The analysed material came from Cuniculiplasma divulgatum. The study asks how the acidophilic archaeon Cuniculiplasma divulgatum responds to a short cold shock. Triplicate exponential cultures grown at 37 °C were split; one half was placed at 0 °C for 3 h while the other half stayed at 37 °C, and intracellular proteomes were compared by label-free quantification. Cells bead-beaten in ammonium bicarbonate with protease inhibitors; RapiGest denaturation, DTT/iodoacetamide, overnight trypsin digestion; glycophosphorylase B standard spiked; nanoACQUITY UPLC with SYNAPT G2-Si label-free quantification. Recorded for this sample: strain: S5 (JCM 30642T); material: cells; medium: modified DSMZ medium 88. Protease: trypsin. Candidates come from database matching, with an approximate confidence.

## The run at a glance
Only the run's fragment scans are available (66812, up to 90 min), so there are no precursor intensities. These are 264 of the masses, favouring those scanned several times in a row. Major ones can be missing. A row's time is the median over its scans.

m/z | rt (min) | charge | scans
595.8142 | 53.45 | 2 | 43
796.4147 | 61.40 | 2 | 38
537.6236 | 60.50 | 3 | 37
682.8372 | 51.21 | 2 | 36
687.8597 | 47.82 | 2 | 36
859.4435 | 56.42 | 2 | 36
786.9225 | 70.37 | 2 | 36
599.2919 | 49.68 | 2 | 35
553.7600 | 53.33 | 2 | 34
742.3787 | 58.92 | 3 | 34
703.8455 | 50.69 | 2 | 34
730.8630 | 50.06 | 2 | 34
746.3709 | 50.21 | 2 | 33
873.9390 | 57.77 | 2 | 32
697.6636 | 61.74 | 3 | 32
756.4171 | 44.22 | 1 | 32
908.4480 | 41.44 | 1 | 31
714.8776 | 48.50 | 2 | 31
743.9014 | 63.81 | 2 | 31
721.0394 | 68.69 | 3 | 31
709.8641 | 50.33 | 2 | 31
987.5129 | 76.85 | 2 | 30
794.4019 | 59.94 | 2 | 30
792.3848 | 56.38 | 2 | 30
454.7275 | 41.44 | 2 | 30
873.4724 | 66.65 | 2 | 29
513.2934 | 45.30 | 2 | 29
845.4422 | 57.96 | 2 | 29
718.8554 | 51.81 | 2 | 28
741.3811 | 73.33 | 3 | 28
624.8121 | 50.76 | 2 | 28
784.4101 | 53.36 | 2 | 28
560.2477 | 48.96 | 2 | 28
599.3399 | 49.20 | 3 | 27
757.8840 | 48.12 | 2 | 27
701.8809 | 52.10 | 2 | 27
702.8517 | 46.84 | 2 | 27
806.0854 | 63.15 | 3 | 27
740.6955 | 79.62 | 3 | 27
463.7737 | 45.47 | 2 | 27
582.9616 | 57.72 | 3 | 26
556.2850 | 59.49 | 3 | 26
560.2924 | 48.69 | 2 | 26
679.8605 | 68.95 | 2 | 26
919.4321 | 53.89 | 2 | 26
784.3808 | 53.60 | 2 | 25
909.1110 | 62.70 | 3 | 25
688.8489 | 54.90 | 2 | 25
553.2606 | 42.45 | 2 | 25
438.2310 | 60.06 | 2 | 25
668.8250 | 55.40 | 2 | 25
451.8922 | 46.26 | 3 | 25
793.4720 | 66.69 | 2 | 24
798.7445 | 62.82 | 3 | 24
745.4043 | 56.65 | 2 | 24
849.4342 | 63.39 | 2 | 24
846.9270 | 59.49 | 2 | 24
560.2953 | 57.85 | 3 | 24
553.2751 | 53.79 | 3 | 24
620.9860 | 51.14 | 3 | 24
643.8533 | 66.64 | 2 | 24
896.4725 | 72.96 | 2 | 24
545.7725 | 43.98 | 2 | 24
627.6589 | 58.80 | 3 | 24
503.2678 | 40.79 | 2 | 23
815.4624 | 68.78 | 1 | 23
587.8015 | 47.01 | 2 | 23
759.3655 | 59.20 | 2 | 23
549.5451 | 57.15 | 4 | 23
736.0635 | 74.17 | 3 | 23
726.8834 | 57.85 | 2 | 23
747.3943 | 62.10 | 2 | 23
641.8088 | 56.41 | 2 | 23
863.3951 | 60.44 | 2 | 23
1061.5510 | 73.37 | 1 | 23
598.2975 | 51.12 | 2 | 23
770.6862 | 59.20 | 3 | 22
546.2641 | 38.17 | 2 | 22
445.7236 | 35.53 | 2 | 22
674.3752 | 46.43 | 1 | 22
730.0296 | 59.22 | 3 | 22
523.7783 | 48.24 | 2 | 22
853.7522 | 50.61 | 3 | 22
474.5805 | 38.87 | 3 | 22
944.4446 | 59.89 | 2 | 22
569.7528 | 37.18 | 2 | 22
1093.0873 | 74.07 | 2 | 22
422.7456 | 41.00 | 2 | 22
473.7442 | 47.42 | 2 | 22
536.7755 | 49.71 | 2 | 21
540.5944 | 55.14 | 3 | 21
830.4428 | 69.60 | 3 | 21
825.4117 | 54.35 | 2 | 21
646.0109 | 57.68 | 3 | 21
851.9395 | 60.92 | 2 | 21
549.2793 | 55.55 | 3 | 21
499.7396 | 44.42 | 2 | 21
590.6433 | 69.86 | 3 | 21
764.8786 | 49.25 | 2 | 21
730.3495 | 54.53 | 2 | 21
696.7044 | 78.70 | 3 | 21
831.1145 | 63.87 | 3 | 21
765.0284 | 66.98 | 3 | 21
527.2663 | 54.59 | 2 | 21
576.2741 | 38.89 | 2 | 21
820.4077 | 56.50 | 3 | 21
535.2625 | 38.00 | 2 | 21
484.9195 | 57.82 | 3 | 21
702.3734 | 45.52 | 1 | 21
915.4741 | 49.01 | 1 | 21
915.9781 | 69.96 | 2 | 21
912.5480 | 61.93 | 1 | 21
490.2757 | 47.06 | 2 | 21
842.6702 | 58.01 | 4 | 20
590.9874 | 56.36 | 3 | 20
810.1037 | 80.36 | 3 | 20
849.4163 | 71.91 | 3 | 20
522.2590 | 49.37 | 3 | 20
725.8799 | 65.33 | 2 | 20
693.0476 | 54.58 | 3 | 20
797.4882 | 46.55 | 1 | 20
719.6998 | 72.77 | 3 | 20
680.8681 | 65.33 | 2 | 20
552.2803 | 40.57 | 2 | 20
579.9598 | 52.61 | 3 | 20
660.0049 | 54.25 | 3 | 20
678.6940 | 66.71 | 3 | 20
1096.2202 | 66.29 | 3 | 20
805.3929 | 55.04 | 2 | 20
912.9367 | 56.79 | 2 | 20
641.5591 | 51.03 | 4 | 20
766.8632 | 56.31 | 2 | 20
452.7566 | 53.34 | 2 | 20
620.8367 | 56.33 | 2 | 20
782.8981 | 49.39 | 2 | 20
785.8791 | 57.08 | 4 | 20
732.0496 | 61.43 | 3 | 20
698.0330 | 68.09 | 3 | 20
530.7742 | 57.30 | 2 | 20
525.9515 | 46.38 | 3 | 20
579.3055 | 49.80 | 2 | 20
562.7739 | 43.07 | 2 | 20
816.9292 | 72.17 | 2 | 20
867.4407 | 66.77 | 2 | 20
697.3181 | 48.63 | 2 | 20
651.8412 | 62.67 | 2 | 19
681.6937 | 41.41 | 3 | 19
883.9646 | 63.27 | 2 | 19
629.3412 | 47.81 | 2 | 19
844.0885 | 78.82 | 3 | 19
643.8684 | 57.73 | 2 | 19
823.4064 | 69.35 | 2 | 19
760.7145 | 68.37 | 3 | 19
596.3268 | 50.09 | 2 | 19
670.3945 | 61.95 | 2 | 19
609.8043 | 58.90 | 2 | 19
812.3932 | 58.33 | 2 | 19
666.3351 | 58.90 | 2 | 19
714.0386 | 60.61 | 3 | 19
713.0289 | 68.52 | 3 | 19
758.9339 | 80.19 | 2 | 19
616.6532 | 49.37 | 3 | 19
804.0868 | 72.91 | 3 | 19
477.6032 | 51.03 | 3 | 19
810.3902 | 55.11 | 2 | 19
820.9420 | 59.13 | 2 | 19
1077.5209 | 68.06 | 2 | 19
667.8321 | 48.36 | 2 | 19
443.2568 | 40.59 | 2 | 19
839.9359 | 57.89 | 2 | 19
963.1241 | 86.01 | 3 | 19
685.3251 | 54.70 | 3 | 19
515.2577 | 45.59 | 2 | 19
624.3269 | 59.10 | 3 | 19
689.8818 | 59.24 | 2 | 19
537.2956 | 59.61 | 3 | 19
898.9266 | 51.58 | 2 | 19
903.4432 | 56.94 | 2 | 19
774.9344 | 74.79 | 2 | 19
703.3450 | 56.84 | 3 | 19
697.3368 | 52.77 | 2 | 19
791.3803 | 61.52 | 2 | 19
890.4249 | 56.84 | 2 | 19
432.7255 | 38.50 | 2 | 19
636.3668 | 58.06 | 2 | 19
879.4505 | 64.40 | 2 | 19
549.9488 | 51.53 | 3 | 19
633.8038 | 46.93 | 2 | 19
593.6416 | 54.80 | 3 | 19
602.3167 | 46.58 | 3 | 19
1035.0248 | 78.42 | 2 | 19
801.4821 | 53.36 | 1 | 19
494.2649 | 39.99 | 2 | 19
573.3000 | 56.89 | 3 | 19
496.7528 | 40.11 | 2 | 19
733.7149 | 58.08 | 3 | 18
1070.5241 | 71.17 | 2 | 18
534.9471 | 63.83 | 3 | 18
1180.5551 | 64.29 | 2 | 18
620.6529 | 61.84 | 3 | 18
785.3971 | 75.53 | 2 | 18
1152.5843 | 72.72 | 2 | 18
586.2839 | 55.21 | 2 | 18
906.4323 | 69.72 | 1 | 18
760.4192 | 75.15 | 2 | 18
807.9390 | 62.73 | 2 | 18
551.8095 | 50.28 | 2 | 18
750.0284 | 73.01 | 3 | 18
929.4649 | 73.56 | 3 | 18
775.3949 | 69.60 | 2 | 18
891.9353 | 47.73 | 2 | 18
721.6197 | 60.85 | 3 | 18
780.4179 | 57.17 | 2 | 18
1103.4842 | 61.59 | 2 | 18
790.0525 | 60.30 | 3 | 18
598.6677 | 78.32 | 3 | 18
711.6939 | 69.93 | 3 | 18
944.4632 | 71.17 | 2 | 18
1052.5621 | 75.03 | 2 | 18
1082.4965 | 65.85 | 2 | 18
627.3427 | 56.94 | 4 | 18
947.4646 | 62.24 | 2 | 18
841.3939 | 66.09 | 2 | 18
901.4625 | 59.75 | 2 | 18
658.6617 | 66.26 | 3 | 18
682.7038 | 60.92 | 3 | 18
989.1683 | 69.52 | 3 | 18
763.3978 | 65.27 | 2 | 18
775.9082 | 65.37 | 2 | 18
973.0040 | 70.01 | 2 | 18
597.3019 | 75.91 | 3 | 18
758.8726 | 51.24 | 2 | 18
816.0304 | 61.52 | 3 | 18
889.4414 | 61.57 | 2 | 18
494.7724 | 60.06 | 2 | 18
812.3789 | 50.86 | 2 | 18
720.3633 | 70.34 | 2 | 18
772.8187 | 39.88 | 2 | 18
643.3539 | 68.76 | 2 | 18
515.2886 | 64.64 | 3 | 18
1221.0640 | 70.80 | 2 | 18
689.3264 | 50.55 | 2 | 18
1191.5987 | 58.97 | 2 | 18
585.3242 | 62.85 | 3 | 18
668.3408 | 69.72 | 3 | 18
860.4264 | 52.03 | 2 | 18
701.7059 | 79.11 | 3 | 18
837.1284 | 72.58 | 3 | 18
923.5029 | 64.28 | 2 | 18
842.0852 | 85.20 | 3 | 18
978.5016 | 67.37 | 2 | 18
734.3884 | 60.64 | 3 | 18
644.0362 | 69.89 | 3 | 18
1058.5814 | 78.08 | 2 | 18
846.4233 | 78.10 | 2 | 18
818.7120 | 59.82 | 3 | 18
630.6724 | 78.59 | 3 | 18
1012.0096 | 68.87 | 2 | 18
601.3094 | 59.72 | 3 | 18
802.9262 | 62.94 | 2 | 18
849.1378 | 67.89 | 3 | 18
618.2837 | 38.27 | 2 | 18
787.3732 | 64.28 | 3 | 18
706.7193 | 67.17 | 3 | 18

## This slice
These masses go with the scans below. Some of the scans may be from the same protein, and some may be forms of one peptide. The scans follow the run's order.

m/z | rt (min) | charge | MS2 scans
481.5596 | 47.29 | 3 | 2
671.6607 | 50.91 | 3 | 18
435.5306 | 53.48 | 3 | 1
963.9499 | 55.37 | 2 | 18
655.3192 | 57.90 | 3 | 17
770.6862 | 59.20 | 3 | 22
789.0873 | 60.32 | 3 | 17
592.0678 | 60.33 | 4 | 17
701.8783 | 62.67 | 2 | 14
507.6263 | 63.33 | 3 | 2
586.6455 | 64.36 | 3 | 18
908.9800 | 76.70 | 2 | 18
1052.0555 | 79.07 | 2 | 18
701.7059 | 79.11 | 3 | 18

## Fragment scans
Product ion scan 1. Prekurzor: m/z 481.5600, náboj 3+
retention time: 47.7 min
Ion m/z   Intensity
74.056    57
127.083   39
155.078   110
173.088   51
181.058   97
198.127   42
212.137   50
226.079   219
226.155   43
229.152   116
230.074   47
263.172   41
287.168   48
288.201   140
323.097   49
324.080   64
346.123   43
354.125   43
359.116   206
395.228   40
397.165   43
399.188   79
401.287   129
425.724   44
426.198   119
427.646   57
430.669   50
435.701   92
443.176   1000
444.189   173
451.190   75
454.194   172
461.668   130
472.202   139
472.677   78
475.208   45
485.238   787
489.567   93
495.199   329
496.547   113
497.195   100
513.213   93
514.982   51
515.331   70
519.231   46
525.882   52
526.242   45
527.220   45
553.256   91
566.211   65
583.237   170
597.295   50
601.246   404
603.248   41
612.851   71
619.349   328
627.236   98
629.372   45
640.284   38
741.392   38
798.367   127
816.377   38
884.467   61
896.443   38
Proposed peptide: no reliable match

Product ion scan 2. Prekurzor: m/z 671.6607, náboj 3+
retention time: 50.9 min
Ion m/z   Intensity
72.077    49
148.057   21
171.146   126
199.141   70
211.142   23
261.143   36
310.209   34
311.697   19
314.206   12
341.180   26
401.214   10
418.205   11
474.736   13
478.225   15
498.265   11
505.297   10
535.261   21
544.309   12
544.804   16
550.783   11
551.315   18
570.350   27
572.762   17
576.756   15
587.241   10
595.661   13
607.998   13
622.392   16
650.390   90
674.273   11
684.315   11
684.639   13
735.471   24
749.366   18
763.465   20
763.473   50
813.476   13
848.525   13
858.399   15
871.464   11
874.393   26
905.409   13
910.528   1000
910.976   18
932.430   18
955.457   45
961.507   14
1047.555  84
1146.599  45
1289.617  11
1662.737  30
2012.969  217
Proposed peptide: NPGANHSPQFTIDESALSK
Certainty: about even, 60%
Explained peaks:
- y5, 505.297
- y7, 749.366
- precursor, 2012.969

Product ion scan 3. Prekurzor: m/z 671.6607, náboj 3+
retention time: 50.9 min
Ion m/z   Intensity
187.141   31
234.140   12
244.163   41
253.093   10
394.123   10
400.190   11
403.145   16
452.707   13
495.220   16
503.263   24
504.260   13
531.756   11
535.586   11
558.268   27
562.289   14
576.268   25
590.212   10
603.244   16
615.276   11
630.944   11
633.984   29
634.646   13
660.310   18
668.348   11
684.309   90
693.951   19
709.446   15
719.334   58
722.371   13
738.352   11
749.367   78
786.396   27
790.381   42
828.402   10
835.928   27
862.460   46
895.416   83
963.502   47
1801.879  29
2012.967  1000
Proposed peptide: NPGANHSPQFTIDESALSK
Certainty: highly likely, 90%
Explained peaks:
- y7, 749.367
- y8, 862.460
- y9, 963.502
- y12^2, 668.348
- y17, 1801.879
- b11^2, 576.268
- y15-H2O^2, 828.402
- precursor, 2012.967

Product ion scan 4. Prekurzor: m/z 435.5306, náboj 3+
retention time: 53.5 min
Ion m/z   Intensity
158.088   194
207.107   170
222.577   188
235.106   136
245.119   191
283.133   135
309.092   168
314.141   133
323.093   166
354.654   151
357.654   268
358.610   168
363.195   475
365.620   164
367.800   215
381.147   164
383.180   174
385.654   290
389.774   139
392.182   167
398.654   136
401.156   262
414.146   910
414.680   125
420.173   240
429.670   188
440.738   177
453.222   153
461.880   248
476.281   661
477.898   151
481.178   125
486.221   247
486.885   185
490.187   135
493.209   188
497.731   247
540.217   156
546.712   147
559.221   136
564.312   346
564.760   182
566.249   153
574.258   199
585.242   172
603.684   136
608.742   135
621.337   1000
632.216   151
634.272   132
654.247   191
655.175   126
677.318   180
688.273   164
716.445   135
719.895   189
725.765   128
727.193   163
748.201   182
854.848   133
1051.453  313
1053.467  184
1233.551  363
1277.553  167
Proposed peptide: GYELEFFEDR
Certainty: about even, 40%
Explained peaks:
- y4, 566.249
- b5-H2O, 574.258

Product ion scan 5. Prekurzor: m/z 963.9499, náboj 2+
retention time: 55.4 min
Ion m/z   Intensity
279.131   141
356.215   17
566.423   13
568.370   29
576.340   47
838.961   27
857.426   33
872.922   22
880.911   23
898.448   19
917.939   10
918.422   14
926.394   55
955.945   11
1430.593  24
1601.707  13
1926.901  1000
Proposed peptide: NVLGLEDANSTEFSTDSK
Certainty: about even, 60%
Explained peaks:
- y13, 1430.593
- precursor, 1926.901

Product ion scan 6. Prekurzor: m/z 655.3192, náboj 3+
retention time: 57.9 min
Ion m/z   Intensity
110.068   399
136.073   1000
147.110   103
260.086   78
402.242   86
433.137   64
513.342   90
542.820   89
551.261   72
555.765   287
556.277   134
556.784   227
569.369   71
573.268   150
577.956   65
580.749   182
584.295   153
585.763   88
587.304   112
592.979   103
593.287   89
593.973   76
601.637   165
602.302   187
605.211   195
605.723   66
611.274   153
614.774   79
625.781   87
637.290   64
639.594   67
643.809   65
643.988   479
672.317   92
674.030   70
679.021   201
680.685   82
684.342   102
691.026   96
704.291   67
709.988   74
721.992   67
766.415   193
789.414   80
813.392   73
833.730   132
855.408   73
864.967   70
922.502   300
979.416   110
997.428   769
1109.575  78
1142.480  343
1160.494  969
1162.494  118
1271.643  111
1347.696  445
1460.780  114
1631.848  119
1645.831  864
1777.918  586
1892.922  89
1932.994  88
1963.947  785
Proposed peptide: ADMDALPIREENDISFK
Certainty: highly likely, 90%
Explained peaks:
- y1, 147.110
- y11, 1347.696
- y12, 1460.780
- y13^2, 766.415
- y16, 1892.922
- b4, 433.137
- b10^2, 556.784
- precursor, 1963.947

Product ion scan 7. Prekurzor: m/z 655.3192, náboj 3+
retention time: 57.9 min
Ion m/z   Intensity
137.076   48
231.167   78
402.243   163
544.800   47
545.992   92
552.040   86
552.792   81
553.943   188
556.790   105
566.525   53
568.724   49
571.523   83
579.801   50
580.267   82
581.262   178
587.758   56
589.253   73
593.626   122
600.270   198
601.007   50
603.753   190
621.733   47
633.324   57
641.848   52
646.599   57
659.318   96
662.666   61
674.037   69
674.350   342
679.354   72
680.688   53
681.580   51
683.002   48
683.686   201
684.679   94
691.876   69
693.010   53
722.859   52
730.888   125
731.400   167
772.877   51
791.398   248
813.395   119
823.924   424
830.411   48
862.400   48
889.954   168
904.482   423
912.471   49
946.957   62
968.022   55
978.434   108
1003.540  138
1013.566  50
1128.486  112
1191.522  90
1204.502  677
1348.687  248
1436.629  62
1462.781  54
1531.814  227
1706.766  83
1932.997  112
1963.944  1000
Proposed peptide: ADMDALPIREENDISFK
Certainty: highly likely, 90%
Explained peaks:
- y11^2, 674.350
- y12^2, 730.888
- y13, 1531.814
- y14^2, 823.924
- y16^2, 946.957
- precursor, 1963.944

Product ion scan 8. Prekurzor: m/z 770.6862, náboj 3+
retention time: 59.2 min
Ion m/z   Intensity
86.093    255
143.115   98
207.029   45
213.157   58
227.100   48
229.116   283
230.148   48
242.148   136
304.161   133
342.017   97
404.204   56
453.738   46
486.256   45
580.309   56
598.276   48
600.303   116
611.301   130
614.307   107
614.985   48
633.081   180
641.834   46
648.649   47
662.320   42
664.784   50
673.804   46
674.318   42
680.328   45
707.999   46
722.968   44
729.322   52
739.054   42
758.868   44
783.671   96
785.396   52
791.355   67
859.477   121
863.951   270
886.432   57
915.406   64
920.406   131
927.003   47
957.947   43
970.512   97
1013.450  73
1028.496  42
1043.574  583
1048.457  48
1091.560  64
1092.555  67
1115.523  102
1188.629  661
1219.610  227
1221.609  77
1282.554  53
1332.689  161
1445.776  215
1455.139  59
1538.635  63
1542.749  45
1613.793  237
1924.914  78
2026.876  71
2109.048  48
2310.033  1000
Proposed peptide: QFHEFPELSFQEEQTEER
Certainty: highly likely, 90%
Explained peaks:
- y2, 304.161
- y5, 662.320
- y6, 791.355
- y7, 920.406
- y8, 1048.457
- y9^2, 598.276
- y10, 1282.554
- b7, 915.406
- b8, 1028.496
- b9, 1115.523
- precursor, 2310.033

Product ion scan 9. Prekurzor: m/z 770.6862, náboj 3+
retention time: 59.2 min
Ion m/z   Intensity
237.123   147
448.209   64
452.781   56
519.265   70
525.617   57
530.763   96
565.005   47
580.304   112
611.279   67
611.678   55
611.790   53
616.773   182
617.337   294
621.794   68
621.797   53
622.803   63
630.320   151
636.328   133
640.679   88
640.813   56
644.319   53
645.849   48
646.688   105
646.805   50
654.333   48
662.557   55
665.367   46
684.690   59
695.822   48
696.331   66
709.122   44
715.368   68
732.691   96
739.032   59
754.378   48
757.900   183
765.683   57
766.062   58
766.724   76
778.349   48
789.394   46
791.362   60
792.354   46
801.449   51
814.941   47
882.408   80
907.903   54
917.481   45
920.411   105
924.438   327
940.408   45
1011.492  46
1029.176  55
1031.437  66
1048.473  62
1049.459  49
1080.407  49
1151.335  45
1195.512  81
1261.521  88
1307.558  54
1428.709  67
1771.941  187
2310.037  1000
The same precursor as scan 8 and at about the same time. The peaks in common include that scan's y6, y7 and y8.
Proposed peptide: QFHEFPELSFQEEQTEER
Certainty: about even, 60%
Explained peaks:
- y6, 791.362
- y7, 920.411
- y8, 1048.473
- y9, 1195.512
- b11^2, 695.822
- y5-H2O, 644.319
- y8-NH3, 1031.437
- y15-H2O^2, 940.408
- b10-H2O^2, 622.803

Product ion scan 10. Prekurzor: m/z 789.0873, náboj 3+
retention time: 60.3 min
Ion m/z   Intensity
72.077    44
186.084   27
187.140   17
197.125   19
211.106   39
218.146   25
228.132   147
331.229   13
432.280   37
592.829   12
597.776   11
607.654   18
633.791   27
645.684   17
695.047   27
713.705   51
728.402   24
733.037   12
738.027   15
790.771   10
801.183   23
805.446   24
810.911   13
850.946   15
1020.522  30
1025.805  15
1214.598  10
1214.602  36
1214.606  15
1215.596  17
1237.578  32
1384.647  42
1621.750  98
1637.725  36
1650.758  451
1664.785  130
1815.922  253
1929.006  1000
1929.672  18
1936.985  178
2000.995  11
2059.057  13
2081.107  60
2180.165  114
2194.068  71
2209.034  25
Proposed peptide: GQVFLGHVTLVPEIGREEEQK
Certainty: about even, 60%
Explained peaks:
- y10, 1214.602
- y18, 2081.107
- y19, 2180.165
- y10+i, 1215.596

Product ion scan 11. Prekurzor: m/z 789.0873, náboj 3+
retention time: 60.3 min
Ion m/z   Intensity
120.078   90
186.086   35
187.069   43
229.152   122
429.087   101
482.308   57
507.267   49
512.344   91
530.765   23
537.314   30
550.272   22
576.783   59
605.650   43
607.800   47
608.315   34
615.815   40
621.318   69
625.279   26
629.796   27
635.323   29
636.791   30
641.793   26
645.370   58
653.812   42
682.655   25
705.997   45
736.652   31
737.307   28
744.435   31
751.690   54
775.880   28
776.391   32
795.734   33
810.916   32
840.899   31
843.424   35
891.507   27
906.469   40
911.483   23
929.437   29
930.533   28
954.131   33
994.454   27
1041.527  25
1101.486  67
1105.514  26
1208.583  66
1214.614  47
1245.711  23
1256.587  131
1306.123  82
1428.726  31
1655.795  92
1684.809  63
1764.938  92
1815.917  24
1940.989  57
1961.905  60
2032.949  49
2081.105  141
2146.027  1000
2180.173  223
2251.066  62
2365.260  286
Proposed peptide: GQVFLGHVTLVPEIGREEEQK
Certainty: about even, 60%
Explained peaks:
- y10, 1214.614
- y10^2, 607.800
- y18, 2081.105
- y19, 2180.173
- b2, 186.086
- y9-H2O^2, 550.272
- precursor, 2365.260
- immonium F, 120.078

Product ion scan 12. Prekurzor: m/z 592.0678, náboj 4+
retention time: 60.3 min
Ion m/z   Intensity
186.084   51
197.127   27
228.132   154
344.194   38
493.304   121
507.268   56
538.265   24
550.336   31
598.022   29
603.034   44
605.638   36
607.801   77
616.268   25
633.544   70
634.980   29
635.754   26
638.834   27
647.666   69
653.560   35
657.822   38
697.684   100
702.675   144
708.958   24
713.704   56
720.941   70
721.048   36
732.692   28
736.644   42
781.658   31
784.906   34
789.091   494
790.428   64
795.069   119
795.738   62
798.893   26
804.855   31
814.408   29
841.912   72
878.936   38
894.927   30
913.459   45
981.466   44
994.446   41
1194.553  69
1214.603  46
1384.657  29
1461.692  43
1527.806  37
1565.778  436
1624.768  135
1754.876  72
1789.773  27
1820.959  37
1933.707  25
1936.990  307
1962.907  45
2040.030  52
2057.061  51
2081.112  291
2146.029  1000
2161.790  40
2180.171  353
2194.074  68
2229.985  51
Proposed peptide: GQVFLGHVTLVPEIGREEEQK
Certainty: highly likely, 90%
Explained peaks:
- y10, 1214.603
- y10^2, 607.801
- y13, 1527.806
- y16, 1820.959
- y18, 2081.112
- y19, 2180.171
- b2, 186.084
- precursor^3, 789.091

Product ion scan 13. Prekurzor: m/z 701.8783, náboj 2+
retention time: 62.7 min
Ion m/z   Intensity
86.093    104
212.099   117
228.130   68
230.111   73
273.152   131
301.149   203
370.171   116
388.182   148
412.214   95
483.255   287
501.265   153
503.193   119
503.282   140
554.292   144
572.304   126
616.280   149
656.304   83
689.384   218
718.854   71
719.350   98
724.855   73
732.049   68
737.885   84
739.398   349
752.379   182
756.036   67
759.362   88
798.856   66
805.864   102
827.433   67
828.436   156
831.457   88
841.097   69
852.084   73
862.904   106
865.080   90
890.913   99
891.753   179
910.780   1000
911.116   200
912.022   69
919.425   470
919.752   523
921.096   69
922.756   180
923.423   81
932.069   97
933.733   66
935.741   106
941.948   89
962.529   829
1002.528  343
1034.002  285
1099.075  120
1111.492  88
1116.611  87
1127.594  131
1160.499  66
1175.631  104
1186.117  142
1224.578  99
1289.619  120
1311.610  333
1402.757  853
Proposed peptide: INYALDILQDPK
Certainty: about even, 60%
Explained peaks:
- y7, 828.436
- y10, 1175.631
- b2, 228.130
- precursor, 1402.757

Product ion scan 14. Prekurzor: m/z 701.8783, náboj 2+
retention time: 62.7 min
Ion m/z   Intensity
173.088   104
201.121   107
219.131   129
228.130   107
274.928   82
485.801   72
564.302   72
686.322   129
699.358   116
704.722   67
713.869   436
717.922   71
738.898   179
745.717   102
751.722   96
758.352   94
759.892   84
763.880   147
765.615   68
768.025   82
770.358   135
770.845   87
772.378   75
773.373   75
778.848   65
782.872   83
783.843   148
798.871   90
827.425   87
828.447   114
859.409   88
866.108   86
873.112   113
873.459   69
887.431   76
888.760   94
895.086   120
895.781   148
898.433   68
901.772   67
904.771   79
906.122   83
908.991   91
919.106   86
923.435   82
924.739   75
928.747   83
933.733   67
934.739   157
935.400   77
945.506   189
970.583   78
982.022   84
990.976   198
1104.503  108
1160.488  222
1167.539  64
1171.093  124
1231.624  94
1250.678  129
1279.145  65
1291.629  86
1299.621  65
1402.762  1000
Proposed peptide: INYALDILQDPK
Certainty: about even, 60%
Explained peaks:
- y7, 828.447
- b2, 228.130
- precursor, 1402.762

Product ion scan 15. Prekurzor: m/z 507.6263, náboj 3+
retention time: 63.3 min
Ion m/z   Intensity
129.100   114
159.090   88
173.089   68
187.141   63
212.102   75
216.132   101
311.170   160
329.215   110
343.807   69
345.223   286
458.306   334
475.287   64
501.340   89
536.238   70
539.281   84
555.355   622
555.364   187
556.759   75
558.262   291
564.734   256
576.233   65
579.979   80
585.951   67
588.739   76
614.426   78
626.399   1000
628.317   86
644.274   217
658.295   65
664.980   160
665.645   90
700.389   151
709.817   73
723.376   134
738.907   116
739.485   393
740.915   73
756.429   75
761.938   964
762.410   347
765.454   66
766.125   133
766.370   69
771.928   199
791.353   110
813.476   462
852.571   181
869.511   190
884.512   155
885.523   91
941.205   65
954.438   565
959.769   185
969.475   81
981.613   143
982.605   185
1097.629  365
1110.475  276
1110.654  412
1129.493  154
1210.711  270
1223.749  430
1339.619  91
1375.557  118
Proposed peptide: NPVIDILPEQVGVK
Certainty: highly likely, 90%
Explained peaks:
- y7, 756.429
- y8, 869.511
- y9, 982.605
- y10, 1097.629
- y11, 1210.711
- b2, 212.102
- b3, 311.170
- b5, 539.281
- b7, 765.454

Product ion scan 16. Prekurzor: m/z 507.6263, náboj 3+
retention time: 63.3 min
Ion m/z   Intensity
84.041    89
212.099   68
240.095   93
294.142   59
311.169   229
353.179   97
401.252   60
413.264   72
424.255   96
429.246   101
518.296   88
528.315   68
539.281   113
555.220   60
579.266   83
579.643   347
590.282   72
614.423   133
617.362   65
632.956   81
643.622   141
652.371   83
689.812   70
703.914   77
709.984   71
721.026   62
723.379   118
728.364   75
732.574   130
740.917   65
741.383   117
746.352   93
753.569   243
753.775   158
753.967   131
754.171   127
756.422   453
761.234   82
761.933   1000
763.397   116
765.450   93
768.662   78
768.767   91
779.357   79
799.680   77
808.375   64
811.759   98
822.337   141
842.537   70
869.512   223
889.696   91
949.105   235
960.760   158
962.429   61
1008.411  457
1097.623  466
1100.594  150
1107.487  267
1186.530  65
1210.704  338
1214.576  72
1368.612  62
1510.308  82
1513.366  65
The same precursor as scan 15 and at about the same time. Recurring here: that scan's b3, b5, b7, y7, y8, y10 and y11.
Proposed peptide: NPVIDILPEQVGVK
Certainty: highly likely, 90%
Explained peaks:
- y7, 756.422
- y8, 869.512
- y10, 1097.623
- y11, 1210.704
- y13^2, 703.914
- b3, 311.169
- b4, 424.255
- b5, 539.281
- b6, 652.371
- b7, 765.450
- b3-NH3, 294.142

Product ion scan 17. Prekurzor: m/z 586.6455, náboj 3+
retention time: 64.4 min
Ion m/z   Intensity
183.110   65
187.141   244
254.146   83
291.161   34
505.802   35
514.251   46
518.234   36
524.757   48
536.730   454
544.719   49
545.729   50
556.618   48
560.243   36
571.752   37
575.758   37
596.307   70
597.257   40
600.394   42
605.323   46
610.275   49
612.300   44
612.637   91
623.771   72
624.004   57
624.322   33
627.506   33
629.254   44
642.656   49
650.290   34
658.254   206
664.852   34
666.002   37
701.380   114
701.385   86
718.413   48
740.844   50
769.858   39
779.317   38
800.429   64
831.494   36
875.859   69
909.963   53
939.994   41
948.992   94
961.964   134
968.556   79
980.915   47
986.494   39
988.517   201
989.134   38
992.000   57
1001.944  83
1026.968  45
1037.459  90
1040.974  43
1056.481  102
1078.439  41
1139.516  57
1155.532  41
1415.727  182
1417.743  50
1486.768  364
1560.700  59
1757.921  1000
Proposed peptide: GTIASSLC(cam)HILTNSGVK
Certainty: almost certain, 99%
Explained peaks:
- y6, 605.323
- y7, 718.413
- y8, 831.494
- y9, 968.556
- y12^2, 664.852
- y13, 1415.727
- y14, 1486.768
- y15^2, 800.429
- y7-NH3, 701.385
- b3-H2O, 254.146
- precursor, 1757.921

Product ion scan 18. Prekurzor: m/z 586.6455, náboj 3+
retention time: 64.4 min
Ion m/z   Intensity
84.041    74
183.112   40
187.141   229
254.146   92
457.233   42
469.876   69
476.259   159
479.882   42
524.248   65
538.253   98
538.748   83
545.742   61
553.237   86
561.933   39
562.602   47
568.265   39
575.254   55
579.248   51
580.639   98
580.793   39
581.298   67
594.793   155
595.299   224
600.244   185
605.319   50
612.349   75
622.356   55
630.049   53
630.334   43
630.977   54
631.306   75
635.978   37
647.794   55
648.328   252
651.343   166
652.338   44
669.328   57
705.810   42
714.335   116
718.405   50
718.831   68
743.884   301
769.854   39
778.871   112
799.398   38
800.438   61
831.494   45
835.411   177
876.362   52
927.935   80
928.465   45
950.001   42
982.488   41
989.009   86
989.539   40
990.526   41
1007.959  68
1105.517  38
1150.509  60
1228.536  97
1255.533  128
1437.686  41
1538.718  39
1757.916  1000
Same precursor as scan 17 and at about the same time. The peaks in common include scan 17's y6, y7, y8 and y15^2.
Proposed peptide: GTIASSLC(cam)HILTNSGVK
Certainty: highly likely, 90%
Explained peaks:
- y6, 605.319
- y7, 718.405
- y8, 831.494
- y14^2, 743.884
- y15^2, 800.438
- b7, 630.334
- y9-NH3^2, 476.259
- b3-H2O, 254.146
- b14-H2O, 1437.686
- precursor-H2O^3, 580.639
- precursor, 1757.916

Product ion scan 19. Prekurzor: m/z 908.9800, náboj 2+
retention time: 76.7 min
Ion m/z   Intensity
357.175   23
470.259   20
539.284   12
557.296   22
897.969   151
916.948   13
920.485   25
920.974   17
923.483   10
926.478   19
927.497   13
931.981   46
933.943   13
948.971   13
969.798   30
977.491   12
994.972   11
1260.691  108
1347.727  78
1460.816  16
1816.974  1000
Proposed peptide: ENLLSPDSFVDIGIIGK
Certainty: about even, 60%
Explained peaks:
- y12, 1260.691
- y13, 1347.727
- y14, 1460.816
- b3, 357.175
- b4, 470.259
- b5, 557.296
- b5-H2O, 539.284
- precursor, 1816.974

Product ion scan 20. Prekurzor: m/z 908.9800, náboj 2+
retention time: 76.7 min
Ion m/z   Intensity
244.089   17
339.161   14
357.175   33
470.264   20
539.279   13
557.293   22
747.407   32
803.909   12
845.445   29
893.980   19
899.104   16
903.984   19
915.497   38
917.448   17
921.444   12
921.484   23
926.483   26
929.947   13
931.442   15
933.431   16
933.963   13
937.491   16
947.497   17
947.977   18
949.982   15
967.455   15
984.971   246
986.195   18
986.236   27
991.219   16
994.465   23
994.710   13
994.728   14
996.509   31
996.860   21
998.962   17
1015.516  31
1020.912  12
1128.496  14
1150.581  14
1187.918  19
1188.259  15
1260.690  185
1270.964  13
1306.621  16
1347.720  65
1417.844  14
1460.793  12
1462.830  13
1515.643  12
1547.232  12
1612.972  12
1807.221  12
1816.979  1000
Proposed peptide: ENLLSPDSFVDIGIIGK
Certainty: highly likely, 90%
Explained peaks:
- y12, 1260.690
- y13, 1347.720
- y14, 1460.793
- b2, 244.089
- b3, 357.175
- b4, 470.264
- b5, 557.293
- b3-H2O, 339.161
- b5-H2O, 539.279
- precursor, 1816.979

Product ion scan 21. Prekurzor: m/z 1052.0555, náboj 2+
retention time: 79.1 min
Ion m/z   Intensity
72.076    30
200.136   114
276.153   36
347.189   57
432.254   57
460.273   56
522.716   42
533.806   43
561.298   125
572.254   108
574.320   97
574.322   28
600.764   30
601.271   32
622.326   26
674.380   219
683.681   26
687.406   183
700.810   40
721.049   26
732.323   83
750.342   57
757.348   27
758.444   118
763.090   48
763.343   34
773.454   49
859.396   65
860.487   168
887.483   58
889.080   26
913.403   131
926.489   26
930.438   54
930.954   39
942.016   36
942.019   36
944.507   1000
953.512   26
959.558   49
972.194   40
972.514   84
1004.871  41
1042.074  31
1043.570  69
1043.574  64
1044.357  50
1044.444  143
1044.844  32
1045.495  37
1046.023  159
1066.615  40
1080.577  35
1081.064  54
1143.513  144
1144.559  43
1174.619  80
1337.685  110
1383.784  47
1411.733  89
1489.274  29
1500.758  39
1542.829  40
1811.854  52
Proposed peptide: GYPAVINNSEVVSVIESVAR
Certainty: highly likely, 90%
Explained peaks:
- y4, 432.254
- y5, 561.298
- y6, 674.380
- y7, 773.454
- y8, 860.487
- y9, 959.558
- y18^2, 942.016
- b10, 1045.495
- b11, 1144.559
- b15, 1542.829
- b14-H2O, 1411.733

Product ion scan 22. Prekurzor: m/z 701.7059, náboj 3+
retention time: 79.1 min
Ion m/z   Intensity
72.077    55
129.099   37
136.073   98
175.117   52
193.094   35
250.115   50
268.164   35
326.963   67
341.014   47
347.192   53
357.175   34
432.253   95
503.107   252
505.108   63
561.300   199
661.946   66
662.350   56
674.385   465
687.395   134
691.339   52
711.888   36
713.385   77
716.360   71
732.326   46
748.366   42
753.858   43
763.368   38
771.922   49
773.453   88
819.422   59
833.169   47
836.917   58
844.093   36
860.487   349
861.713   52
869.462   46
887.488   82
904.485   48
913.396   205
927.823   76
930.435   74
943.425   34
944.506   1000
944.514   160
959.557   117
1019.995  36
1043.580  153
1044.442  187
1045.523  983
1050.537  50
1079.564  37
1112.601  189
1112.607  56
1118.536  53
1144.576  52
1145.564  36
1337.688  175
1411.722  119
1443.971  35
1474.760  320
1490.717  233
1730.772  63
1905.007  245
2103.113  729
Same neutral mass as scan 21, at another charge and at about the same time. Recurring here: scan 21's b11, y4, y5, y6, y7, y8 and y9.
Proposed peptide: GYPAVINNSEVVSVIESVAR
Certainty: highly likely, 90%
Explained peaks:
- y1, 175.117
- y4, 432.253
- y5, 561.300
- y6, 674.385
- y7, 773.453
- y8, 860.487
- y9, 959.557
- b11, 1144.576
- b14-H2O, 1411.722
- a2, 193.094
- precursor, 2103.113

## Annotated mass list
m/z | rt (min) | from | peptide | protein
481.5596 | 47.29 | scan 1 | no label | -
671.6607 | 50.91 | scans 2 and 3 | NPGANHSPQFTIDESALSK | Carboxypeptidase (A0A1N5TRZ1)
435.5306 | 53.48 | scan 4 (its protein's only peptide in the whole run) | GYELEFFEDR (only a guess) | Site-specific recombinase, DNA invertase Pin homolog (A0A1N5S3K7), if the peptide is right (rests on one peptide)
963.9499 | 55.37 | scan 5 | NVLGLEDANSTEFSTDSK (uncertain) | pyrG, if the peptide is right
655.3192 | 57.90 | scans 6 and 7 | ADMDALPIREENDISFK | Carboxypeptidase (A0A1N5TRZ1)
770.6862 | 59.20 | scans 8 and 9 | QFHEFPELSFQEEQTEER | Carboxypeptidase (A0A1N5TRZ1)
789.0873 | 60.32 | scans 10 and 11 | GQVFLGHVTLVPEIGREEEQK (uncertain) | pyrG, if the peptide is right
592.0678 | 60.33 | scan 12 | GQVFLGHVTLVPEIGREEEQK | pyrG
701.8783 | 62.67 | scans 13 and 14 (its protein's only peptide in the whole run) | INYALDILQDPK (uncertain) | Cobalamin-independent methionine synthase (A0A1R4A9R2), if the peptide is right (rests on one peptide)
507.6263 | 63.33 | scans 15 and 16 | NPVIDILPEQVGVK | pyrG
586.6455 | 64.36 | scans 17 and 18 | GTIASSLC(cam)HILTNSGVK | pyrG
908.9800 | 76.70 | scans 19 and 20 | ENLLSPDSFVDIGIIGK | pyrG
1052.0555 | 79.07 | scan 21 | GYPAVINNSEVVSVIESVAR | Carboxypeptidase (A0A1N5TRZ1)
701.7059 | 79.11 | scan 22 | GYPAVINNSEVVSVIESVAR | Carboxypeptidase (A0A1N5TRZ1)

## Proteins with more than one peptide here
- Scans 3, 6, 7, 8, 21 and 22: 4 peptides of Carboxypeptidase (CPM_0649, A0A1N5TRZ1). These scans cover residues 18-35, 72-88, 291-310 and 353-371 of its 385 residues. Scans 2 and 9 may belong here too.
- Scans 12, 15, 16, 17, 18 and 20: 4 peptides of CTP synthase (pyrG, A0A1N5S0L3). These scans cover residues 17-33, 166-186, 279-295 and 407-420 of its 537 residues. Scans 5, 10, 11 and 19 may belong here too.